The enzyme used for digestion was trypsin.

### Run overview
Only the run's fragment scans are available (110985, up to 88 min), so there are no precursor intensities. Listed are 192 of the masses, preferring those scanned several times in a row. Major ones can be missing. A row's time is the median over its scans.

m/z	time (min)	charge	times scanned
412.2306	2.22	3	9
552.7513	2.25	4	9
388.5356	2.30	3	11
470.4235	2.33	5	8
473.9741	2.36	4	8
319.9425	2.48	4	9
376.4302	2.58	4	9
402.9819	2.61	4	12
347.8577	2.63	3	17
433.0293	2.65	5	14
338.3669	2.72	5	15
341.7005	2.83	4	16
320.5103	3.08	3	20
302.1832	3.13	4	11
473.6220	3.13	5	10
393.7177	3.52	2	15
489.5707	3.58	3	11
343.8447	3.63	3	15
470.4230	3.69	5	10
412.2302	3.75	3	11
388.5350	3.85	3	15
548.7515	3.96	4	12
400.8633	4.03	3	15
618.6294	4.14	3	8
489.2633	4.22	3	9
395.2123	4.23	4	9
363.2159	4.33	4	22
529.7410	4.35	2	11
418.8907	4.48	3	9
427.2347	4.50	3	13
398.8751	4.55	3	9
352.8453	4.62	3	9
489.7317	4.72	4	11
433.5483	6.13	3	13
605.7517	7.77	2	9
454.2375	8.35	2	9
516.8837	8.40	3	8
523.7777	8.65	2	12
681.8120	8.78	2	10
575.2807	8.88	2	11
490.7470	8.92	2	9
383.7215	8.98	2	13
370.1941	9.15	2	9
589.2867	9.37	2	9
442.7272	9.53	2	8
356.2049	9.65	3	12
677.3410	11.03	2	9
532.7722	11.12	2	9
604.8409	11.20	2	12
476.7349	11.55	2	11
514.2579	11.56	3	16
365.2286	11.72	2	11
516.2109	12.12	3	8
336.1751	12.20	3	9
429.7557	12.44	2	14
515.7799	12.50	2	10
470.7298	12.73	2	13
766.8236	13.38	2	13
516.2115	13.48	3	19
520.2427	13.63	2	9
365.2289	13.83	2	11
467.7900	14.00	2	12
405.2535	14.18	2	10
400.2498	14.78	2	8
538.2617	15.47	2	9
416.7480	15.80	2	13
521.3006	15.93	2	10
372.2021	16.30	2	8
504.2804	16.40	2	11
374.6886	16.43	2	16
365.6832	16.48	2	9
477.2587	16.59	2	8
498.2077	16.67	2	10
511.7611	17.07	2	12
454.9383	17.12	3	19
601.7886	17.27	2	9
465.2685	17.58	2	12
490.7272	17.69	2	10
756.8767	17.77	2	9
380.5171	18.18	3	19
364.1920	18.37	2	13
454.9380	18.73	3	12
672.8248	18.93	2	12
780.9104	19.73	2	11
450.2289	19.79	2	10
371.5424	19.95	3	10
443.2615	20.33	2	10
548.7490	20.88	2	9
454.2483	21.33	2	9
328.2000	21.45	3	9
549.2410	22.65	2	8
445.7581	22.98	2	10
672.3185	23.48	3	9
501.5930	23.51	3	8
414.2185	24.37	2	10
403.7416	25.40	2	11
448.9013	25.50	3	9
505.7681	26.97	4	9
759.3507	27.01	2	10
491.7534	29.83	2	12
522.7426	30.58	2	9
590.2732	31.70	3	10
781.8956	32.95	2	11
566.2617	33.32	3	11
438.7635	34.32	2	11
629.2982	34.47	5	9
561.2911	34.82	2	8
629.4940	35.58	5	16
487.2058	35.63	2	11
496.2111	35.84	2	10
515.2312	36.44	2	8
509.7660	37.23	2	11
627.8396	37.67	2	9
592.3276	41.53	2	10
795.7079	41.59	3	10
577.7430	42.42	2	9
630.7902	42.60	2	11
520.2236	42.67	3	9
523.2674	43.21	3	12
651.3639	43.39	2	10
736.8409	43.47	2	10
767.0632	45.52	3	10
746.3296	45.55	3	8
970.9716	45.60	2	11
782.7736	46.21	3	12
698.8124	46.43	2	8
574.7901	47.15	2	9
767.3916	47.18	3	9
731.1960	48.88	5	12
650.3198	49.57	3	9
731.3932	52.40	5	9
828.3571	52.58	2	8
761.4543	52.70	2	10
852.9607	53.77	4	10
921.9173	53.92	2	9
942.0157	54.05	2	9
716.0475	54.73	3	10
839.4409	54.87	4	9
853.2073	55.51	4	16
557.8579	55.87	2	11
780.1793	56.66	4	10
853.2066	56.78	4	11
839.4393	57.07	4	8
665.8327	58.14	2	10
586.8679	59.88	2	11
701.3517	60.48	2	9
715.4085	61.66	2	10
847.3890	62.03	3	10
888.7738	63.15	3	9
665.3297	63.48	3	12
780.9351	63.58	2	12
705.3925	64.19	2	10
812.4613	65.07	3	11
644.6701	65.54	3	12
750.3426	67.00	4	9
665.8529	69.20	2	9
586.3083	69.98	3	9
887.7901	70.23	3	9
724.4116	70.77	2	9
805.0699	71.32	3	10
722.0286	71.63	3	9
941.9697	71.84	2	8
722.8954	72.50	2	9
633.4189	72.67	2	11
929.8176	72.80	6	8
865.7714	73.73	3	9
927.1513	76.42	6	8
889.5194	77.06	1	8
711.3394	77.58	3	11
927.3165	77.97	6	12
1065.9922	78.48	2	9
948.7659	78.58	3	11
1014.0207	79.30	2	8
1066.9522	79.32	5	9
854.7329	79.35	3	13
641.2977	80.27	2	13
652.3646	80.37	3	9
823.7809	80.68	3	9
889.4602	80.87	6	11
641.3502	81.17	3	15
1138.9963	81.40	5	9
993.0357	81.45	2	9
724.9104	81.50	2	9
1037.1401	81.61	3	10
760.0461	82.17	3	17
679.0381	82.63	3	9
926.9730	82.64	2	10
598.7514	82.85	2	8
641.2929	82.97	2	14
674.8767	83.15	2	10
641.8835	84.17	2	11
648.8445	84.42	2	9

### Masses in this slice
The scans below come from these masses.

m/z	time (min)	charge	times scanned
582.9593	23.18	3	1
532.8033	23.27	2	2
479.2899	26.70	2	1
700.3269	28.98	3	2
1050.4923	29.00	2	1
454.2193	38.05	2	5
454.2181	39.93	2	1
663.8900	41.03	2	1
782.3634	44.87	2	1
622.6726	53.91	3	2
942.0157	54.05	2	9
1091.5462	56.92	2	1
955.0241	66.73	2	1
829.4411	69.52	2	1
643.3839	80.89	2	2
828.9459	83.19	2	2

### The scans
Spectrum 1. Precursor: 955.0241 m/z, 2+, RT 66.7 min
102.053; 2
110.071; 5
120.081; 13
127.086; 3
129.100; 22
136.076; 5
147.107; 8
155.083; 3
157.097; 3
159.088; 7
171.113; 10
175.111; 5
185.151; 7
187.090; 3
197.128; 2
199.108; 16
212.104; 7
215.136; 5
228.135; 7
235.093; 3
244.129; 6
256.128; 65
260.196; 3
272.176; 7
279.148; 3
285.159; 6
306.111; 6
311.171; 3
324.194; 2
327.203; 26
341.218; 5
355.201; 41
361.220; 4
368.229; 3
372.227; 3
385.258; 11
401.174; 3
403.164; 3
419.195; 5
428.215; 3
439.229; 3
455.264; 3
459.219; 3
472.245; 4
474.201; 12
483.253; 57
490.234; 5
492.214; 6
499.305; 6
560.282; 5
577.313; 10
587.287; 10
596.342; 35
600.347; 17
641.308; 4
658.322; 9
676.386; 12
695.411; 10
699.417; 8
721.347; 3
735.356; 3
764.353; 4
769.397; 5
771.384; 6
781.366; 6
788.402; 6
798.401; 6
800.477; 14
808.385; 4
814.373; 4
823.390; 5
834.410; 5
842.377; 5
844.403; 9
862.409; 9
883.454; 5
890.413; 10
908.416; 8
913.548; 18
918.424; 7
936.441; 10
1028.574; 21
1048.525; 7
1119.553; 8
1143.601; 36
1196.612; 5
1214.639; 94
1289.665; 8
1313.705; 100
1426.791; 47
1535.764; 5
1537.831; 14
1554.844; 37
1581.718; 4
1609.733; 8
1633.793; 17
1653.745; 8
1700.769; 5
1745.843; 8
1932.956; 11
Hits:
1. [Delta:H(2)C(2)]-TAGVQIVADDLTVTNPLR	0.90
Marked peaks:
m/z 1313.705: y12
m/z 1214.639: y11
m/z 256.128: b3
m/z 483.253: b5
m/z 1426.791: y13
m/z 355.201: b4
m/z 1554.844: y14
m/z 1143.601: y10
m/z 596.342: b6
m/z 327.203: a4
m/z 1028.574: y9
m/z 913.548: y8
m/z 600.347: y5
m/z 199.108: b2
m/z 1537.831: y14-NH3
m/z 385.258: y3
m/z 171.113: a2
m/z 695.411: b7
m/z 699.417: y6
m/z 212.104: int(NP)
m/z 228.135: a3
m/z 499.305: y4
m/z 341.218: int(VQI)
m/z 455.264: a5
m/z 157.097: int(GV)
m/z 368.229: y3-NH3

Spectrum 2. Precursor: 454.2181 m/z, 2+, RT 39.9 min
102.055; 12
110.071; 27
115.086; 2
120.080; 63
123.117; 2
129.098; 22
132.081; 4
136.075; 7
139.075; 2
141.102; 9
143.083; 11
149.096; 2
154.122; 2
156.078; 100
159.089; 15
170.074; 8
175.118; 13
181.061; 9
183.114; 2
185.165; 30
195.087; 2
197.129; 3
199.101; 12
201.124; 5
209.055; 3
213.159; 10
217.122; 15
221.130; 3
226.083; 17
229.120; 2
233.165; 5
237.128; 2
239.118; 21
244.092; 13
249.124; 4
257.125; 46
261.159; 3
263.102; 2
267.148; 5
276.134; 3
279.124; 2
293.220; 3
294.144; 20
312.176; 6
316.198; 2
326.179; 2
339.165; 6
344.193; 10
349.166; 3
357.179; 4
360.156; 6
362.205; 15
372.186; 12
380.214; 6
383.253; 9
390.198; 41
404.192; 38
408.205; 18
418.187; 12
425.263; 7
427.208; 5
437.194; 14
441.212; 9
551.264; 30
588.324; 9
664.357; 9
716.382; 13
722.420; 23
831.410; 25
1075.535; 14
Hits:
1. ENLFFTH	0.98
Marked peaks:
m/z 156.078: y1
m/z 120.080: imm(F)
m/z 257.125: y2
m/z 404.192: y3
m/z 551.264: y4
m/z 110.071: imm(H)
m/z 239.118: y2-H2O
m/z 226.083: b2-H2O
m/z 244.092: b2
m/z 102.055: a1
m/z 664.357: y5
m/z 339.165: b3-H2O
m/z 233.165: int(LF-CO)
m/z 249.124: int(FT)
m/z 357.179: b3
m/z 261.159: int(LF)
m/z 221.130: int(FT-CO)
m/z 276.134: y4 2+

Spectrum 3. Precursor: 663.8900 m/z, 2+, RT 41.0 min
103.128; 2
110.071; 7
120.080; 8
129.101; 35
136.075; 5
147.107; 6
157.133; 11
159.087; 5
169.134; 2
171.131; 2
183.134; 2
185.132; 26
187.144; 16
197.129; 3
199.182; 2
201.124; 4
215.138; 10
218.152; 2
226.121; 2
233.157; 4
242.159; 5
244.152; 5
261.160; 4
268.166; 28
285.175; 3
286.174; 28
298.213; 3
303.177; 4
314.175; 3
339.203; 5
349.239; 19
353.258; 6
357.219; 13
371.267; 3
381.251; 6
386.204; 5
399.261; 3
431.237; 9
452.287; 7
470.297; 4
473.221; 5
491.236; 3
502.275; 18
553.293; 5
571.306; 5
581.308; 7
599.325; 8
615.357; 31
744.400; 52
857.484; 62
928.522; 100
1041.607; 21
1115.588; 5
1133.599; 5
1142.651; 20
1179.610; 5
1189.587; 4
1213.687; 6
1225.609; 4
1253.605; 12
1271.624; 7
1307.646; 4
Hits:
1. IATIALEIAQQR	0.99
Marked peaks:
m/z 928.522: y8
m/z 857.484: y7
m/z 744.400: y6
m/z 615.357: y5
m/z 268.166: b3-H2O
m/z 286.174: b3
m/z 1041.607: y9
m/z 1142.651: y10
m/z 502.275: y4
m/z 187.144: int(TI-CO)
m/z 157.133: a2
m/z 215.138: int(TI)
m/z 431.237: y3
m/z 452.287: b5-H2O
m/z 381.251: b4-H2O
m/z 1213.687: y11
m/z 470.297: b5
m/z 303.177: y2
m/z 399.261: b4
m/z 371.267: a4
m/z 298.213: int(IAL)
m/z 197.129: int(TI-H2O)

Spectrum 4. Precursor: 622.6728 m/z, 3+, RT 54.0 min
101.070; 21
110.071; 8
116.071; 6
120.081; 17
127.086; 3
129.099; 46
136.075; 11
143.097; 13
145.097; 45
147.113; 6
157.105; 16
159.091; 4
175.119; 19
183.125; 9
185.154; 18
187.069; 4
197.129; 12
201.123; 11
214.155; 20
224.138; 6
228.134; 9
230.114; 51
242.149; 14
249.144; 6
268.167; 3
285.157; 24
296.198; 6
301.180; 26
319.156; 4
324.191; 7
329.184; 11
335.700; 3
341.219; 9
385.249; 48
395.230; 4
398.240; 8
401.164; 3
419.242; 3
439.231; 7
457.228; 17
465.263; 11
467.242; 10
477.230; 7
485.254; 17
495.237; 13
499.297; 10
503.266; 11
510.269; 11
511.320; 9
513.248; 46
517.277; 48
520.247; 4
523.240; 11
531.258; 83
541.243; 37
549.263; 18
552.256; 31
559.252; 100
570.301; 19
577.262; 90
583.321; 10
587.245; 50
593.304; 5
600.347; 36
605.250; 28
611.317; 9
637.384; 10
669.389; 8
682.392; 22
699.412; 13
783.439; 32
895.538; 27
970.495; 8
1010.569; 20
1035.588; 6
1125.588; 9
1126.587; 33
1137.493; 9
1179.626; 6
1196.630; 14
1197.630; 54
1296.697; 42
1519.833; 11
Hits: unknown

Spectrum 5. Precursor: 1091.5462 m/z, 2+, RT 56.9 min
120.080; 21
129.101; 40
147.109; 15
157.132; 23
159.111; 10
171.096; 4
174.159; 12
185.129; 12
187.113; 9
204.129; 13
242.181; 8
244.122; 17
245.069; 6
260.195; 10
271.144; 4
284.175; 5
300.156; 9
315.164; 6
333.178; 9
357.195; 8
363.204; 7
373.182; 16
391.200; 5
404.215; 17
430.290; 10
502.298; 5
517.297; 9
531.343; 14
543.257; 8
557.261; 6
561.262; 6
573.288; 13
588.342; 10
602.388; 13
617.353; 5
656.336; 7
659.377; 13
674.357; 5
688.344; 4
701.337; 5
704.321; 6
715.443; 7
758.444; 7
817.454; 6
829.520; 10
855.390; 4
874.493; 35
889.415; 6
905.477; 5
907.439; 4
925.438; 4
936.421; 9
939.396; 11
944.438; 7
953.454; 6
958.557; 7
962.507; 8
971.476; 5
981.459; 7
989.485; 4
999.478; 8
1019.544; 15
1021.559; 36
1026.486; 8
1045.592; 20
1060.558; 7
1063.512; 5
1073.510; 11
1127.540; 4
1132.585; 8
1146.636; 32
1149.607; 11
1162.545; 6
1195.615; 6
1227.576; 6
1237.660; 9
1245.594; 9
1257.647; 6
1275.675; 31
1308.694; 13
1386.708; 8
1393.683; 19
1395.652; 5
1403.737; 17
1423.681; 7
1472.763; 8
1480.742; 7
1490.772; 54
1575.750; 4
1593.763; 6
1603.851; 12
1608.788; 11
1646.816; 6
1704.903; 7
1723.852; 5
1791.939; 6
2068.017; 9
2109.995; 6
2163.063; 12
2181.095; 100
Hits:
1. IKDTN[Deamidated]GAGDAFAGGFVAALAEGK selected as M+1	0.90
Marked peaks:
m/z 2181.095: prec
m/z 129.101: y1-H2O
m/z 120.080: imm(F)
m/z 404.215: y4
m/z 1019.544: y11
m/z 659.377: y7
m/z 1308.694: y14
m/z 573.288: b5
m/z 1073.510: b11-H2O
m/z 1608.788: y18
m/z 588.342: y6
m/z 517.297: y5
m/z 2068.017: y22
m/z 1237.660: y13
m/z 333.178: y3
m/z 944.438: b10
m/z 1480.742: y16
m/z 758.444: y8
m/z 1593.763: b17
m/z 315.164: y3-H2O
m/z 1162.545: b12
m/z 1723.852: y19
m/z 701.337: b7
m/z 1575.750: b17-H2O
m/z 989.485: b21 2+
m/z 855.390: b9-H2O

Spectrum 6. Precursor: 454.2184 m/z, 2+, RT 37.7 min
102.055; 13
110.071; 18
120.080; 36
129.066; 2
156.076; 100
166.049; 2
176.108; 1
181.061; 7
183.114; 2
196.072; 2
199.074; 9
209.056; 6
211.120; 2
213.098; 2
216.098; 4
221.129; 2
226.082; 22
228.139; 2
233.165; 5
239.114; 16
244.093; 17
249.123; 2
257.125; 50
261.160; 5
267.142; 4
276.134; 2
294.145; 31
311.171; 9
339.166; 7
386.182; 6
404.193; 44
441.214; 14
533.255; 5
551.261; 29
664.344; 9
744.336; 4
The same precursor as scan 2, but 2 min earlier. Recurring here: that scan's b2, y1, y2, y3, y4, y4 2+ and y5.
Hits:
1. ENLFFTH	0.99
Marked peaks:
m/z 156.076: y1
m/z 257.125: y2
m/z 404.193: y3
m/z 120.080: imm(F)
m/z 551.261: y4
m/z 226.082: b2-H2O
m/z 110.071: imm(H)
m/z 244.093: b2
m/z 239.114: y2-H2O
m/z 102.055: a1
m/z 664.344: y5
m/z 339.166: b3-H2O
m/z 386.182: y3-H2O
m/z 233.165: int(LF-CO)
m/z 261.160: int(LF)
m/z 533.255: y4-H2O
m/z 216.098: a2
m/z 221.129: int(FT-CO)
m/z 276.134: y4 2+
m/z 249.123: int(FT)

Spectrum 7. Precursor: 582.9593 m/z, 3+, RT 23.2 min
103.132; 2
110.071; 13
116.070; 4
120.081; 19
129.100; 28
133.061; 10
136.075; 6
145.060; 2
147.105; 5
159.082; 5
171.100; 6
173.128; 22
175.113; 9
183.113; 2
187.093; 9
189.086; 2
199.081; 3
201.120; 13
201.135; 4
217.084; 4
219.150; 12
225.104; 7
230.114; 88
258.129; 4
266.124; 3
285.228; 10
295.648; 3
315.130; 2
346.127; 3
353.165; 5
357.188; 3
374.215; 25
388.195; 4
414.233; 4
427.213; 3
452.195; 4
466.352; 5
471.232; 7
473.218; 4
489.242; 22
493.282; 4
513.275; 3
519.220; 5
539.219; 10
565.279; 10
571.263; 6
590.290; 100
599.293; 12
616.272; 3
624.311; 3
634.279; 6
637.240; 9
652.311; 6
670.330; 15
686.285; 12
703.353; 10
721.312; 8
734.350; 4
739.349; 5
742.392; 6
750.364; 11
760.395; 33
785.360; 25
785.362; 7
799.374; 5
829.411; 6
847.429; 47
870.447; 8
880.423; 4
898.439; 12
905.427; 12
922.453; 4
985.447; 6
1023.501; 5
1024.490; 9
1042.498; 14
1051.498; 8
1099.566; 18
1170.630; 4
Hits: no reliable match

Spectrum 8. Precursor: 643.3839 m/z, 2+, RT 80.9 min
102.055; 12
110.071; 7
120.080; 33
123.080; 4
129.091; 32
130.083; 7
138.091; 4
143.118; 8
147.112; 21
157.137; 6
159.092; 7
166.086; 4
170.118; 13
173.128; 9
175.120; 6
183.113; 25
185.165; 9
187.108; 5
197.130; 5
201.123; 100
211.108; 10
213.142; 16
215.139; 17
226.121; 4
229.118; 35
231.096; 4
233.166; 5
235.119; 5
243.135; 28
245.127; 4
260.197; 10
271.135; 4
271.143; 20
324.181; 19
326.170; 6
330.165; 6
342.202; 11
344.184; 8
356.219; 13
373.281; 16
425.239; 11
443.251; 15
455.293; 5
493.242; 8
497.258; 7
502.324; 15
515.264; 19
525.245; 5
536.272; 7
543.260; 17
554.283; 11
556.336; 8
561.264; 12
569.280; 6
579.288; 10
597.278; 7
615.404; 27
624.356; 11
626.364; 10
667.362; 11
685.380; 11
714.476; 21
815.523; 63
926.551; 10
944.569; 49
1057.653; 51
Hits:
1. EVLETVLELIK	0.99
Marked peaks:
m/z 201.123: a2
m/z 815.523: y7
m/z 1057.653: y9
m/z 944.569: y8
m/z 229.118: b2
m/z 243.135: int(LE)
m/z 615.404: y5
m/z 714.476: y6
m/z 147.112: y1
m/z 215.139: int(LE-CO)
m/z 373.281: y3
m/z 443.251: int(VLET)
m/z 502.324: y4
m/z 356.219: int(LEL)
m/z 102.055: a1
m/z 554.283: b5-H2O
m/z 342.202: b3
m/z 211.108: b2-H2O
m/z 926.551: y8-H2O
m/z 260.197: y2
m/z 344.184: int(LET)
m/z 326.170: int(LET-H2O)
m/z 330.165: int(ETV)
m/z 231.096: int(ET)

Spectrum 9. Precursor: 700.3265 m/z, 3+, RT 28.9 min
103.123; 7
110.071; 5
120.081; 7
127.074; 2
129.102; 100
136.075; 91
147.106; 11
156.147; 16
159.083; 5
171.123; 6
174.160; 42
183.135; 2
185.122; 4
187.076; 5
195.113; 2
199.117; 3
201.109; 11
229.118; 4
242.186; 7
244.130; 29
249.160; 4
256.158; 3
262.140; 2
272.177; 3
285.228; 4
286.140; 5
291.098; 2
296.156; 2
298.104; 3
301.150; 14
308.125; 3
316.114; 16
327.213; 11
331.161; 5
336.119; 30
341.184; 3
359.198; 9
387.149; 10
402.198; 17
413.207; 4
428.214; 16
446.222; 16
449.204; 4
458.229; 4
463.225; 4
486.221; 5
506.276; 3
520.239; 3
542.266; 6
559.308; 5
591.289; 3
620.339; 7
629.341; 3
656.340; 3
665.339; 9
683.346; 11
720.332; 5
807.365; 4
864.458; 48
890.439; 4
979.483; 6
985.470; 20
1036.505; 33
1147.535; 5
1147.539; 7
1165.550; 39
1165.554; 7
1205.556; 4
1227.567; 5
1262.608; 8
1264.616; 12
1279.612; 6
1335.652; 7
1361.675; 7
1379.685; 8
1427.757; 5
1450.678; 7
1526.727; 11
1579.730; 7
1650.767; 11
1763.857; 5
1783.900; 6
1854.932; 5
Hits:
1. DGYLAEDAVEGDPAHISPDK	0.99
Marked peaks:
m/z 129.102: y1-H2O
m/z 136.075: imm(Y)
m/z 864.458: y8
m/z 1165.550: y11
m/z 1036.505: y10
m/z 336.119: b3
m/z 244.130: y2-H2O
m/z 428.214: y4-H2O
m/z 316.114: int(AED)
m/z 446.222: y4
m/z 1264.616: y12
m/z 1650.767: y16
m/z 387.149: int(AEDA)
m/z 359.198: y3
m/z 1147.539: y11-H2O
m/z 1335.652: y13
m/z 1579.730: y15
m/z 1450.678: y14
m/z 979.483: y9
m/z 559.308: y5
m/z 286.140: int(DAV)
m/z 110.071: imm(H)
m/z 1763.857: y17
m/z 413.207: int(ISPD)
m/z 229.118: int(VE)
m/z 449.204: b4
m/z 308.125: a3
m/z 506.276: int(PAHIS)
m/z 341.184: y3-H2O
m/z 298.104: int(AED-H2O)
m/z 520.239: b5
m/z 262.140: y2

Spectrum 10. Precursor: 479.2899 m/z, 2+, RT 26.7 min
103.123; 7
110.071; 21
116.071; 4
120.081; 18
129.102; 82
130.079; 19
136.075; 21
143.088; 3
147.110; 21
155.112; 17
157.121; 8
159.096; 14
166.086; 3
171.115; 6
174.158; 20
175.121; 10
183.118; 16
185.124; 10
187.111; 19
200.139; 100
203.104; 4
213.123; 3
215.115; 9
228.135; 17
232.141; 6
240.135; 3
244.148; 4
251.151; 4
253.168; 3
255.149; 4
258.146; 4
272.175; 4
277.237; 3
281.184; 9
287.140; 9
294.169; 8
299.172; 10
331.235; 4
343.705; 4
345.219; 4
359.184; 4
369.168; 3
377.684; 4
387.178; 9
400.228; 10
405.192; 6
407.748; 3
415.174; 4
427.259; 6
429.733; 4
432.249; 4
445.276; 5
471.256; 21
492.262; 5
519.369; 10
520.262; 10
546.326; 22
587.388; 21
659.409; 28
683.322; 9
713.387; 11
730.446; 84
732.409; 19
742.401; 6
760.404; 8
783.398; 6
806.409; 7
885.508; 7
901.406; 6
Hits:
1. NIAITNALK	0.99
Marked peaks:
m/z 200.139: a2
m/z 730.446: y7
m/z 129.102: y1-H2O
m/z 659.409: y6
m/z 546.326: y5
m/z 228.135: b2
m/z 299.172: b3
m/z 445.276: y4
m/z 331.235: y3

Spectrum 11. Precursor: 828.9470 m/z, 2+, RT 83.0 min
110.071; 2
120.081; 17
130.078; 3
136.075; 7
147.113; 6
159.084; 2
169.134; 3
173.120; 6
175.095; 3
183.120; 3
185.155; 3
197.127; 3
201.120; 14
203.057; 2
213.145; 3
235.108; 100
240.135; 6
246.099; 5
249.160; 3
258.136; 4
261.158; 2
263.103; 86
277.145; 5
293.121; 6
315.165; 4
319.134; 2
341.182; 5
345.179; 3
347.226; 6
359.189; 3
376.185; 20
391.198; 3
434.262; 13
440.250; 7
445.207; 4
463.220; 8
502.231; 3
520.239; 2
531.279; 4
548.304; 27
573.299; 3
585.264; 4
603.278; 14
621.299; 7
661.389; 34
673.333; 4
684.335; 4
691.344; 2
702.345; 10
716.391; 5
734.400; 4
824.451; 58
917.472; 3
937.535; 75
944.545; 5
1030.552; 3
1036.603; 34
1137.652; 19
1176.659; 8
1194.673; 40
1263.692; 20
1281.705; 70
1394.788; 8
Hits:
1. DFLSGTVLYLNSLSK	0.99
Marked peaks:
m/z 235.108: a2
m/z 263.103: b2
m/z 937.535: y8
m/z 1281.705: y12
m/z 824.451: y7
m/z 1194.673: y11
m/z 661.389: y6
m/z 1036.603: y9
m/z 548.304: y5
m/z 376.185: b3
m/z 1263.692: y12-H2O
m/z 1137.652: y10
m/z 120.081: imm(F)
m/z 603.278: b6-H2O
m/z 434.262: y4
m/z 702.345: b7-H2O
m/z 1176.659: y11-H2O
m/z 1394.788: y13
m/z 463.220: b4
m/z 136.075: imm(Y)
m/z 347.226: y3
m/z 147.113: y1
m/z 445.207: b4-H2O
m/z 315.165: int(LNS)
m/z 531.279: y5-NH3
m/z 345.179: int(SGTV)
m/z 502.231: b5-H2O
m/z 391.198: int(YLN)
m/z 261.158: int(FL)
m/z 520.239: b5

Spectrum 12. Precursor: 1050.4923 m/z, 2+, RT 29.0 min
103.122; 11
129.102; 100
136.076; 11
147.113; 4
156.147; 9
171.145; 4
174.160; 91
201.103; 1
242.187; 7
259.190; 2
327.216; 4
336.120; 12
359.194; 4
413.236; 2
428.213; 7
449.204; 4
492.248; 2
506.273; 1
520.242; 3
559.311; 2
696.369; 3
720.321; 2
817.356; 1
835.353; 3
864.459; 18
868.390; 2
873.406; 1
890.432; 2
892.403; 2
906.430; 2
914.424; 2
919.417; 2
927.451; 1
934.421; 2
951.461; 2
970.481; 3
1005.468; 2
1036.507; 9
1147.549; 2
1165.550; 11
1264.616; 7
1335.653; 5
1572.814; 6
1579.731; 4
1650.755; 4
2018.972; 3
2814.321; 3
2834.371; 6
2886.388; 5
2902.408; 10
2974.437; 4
Hits:
1. DGYLAEDAVEGDPAHISPDK selected as M+1	0.90
Marked peaks:
m/z 129.102: y1-H2O
m/z 864.459: y8
m/z 336.120: b3
m/z 136.076: imm(Y)
m/z 1165.550: y11
m/z 1036.507: y10
m/z 1264.616: y12
m/z 428.213: y4-H2O
m/z 1335.653: y13
m/z 1579.731: y15
m/z 147.113: y1
m/z 1650.755: y16
m/z 449.204: b4
m/z 359.194: y3
m/z 835.353: b8
m/z 520.242: b5
m/z 696.369: y6
m/z 934.421: b9
m/z 1147.549: y11-H2O
m/z 559.311: y5
m/z 919.417: b18 2+
m/z 492.248: a5
m/z 506.273: int(PAHIS)

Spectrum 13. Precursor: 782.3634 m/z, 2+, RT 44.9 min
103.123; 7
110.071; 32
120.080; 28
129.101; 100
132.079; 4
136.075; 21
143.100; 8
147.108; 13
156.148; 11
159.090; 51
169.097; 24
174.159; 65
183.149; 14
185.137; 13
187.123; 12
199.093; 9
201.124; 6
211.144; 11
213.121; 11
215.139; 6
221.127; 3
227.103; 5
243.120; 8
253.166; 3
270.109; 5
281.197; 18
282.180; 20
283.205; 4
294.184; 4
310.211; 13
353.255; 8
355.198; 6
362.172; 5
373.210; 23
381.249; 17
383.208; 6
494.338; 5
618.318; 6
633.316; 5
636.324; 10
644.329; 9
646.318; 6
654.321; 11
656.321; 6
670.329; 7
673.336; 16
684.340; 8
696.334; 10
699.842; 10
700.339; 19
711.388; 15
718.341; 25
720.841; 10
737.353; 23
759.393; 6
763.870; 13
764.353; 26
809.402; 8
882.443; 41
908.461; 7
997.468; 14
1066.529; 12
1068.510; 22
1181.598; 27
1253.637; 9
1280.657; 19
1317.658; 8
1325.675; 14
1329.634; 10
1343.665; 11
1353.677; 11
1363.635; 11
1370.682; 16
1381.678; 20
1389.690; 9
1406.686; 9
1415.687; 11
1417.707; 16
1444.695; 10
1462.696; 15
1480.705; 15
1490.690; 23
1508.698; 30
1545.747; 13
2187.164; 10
Hits: no reliable match

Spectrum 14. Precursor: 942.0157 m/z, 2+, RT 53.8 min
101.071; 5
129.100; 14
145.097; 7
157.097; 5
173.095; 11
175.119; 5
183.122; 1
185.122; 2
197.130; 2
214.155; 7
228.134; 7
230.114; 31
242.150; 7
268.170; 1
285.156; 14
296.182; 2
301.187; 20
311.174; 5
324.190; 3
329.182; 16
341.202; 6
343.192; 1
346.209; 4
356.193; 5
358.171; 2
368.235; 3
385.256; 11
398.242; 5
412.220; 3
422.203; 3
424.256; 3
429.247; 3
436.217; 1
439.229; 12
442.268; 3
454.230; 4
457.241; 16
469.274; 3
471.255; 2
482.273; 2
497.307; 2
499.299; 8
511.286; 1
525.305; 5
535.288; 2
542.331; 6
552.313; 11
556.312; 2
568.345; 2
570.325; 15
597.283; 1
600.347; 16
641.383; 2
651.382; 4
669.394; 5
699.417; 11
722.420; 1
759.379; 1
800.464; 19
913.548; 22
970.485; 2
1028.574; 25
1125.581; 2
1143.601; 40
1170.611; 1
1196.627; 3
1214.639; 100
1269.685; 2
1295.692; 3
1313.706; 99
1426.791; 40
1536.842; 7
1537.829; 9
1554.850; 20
Against scan 1, the neutral mass is about 26.02 Da lighter. The peaks in common include scan 1's y6, y8, y9, y10, y11, y12, y13 and y14. Shifted by that mass: that scan's b2 to 173.095, b3 to 230.114, b4 to 329.182, b5 to 457.241, b6 to 570.325.
Hits:
1. TAGVQIVADDLTVTNPLR	0.99
Marked peaks:
m/z 1214.639: y11
m/z 1313.706: y12
m/z 1143.601: y10
m/z 1426.791: y13
m/z 230.114: b3
m/z 1028.574: y9
m/z 913.548: y8
m/z 1554.850: y14
m/z 301.187: a4
m/z 800.464: y7
m/z 329.182: b4
m/z 457.241: b5
m/z 600.347: y5
m/z 570.325: b6
m/z 285.156: int(GVQ)
m/z 439.229: b5-H2O
m/z 385.256: y3
m/z 699.417: y6
m/z 552.313: b6-H2O
m/z 173.095: b2
m/z 1537.829: y14-NH3
m/z 499.299: y4
m/z 1536.842: y14-H2O
m/z 228.134: int(VQ)
m/z 214.155: int(QI-CO)
m/z 145.097: a2
m/z 242.150: int(QI)
m/z 542.331: a6
m/z 101.071: imm(Q)
m/z 398.242: int(GVQI)
m/z 311.174: b4-H2O
m/z 157.097: int(GV)
m/z 669.394: b7
m/z 175.119: y1
m/z 356.193: int(AGVQ)
m/z 651.382: b7-H2O
m/z 412.220: int(VTNP)
m/z 1196.627: y11-H2O
m/z 1295.692: y12-H2O
m/z 429.247: a5
m/z 482.273: y4-NH3
m/z 970.485: b10
m/z 1125.581: y10-H2O
m/z 722.420: b8-H2O

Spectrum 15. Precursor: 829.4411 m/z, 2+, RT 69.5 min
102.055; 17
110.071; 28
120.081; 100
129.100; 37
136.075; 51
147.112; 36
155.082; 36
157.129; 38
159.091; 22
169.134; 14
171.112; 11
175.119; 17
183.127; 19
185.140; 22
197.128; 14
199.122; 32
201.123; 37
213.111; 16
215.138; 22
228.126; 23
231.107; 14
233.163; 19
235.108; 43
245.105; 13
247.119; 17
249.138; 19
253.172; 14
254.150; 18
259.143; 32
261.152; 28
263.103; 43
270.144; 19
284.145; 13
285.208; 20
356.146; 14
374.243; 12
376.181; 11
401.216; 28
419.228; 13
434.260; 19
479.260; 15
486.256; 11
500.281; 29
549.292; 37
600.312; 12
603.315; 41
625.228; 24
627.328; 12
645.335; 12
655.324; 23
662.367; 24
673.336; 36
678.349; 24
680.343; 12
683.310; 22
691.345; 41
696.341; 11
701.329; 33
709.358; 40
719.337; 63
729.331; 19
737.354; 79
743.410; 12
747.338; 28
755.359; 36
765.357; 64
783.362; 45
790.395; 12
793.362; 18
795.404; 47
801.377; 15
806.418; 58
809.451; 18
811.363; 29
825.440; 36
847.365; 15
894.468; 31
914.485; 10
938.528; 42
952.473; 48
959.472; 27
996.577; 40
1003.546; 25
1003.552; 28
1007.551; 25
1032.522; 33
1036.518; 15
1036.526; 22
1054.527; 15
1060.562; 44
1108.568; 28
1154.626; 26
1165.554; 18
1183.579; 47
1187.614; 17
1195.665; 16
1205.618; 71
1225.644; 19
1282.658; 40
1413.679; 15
Compared with scan 11, the neutral mass is about 0.99 Da heavier. Shared peaks include scan 11's b2, b3, y1 and y4. Shifted by that mass: that scan's y5 to 549.292, y6 to 662.367, y7 to 825.440, y8 to 938.528, y11 to 1195.665.
Hits:
1. DFLSGTVLYLN[Deamidated]SLSK	0.90
Marked peaks:
m/z 120.081: imm(F)
m/z 136.075: imm(Y)
m/z 263.103: b2
m/z 235.108: a2
m/z 938.528: y8
m/z 549.292: y5
m/z 147.112: y1
m/z 825.440: y7
m/z 662.367: y6
m/z 434.260: y4
m/z 1195.665: y11
m/z 645.335: y6-NH3
m/z 376.181: b3

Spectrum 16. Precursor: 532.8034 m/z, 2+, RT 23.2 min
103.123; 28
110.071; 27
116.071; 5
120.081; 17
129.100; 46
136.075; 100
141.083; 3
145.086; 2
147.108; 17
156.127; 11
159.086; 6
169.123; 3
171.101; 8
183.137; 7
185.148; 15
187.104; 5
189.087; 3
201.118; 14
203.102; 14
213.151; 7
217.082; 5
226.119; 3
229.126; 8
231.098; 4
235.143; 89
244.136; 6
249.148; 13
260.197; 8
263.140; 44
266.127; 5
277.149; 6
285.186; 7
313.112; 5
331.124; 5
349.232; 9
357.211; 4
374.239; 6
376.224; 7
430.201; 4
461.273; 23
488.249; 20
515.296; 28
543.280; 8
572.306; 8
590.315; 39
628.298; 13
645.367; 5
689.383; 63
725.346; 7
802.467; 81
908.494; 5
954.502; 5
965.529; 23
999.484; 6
Hits:
1. VYLVESNLK	0.99
Marked peaks:
m/z 136.075: imm(Y)
m/z 235.143: a2
m/z 802.467: y7
m/z 689.383: y6
m/z 263.140: b2
m/z 590.315: y5
m/z 965.529: y8
m/z 461.273: y4
m/z 572.306: y5-H2O
m/z 260.197: y2
m/z 376.224: b3
m/z 374.239: y3
m/z 313.112: int(ESN-H2O)
m/z 217.082: int(ES)
m/z 331.124: int(ESN)
m/z 357.211: y3-NH3
m/z 189.087: int(ES-CO)

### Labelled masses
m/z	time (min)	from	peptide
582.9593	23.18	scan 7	no label
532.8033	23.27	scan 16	VYLVESNLK
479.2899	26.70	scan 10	NIAITNALK
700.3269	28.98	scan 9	DGYLAEDAVEGDPAHISPDK
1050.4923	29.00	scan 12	DGYLAEDAVEGDPAHISPDK selected as M+1
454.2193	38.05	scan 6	ENLFFTH
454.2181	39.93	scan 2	ENLFFTH
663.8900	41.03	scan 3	IATIALEIAQQR
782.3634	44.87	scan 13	no label
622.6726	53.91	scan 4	no label
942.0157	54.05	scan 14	TAGVQIVADDLTVTNPLR
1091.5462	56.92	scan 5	IKDTN[Deamidated]GAGDAFAGGFVAALAEGK selected as M+1
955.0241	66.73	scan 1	[Delta:H(2)C(2)]-TAGVQIVADDLTVTNPLR
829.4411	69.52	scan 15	DFLSGTVLYLN[Deamidated]SLSK
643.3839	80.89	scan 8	EVLETVLELIK
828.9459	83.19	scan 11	DFLSGTVLYLNSLSK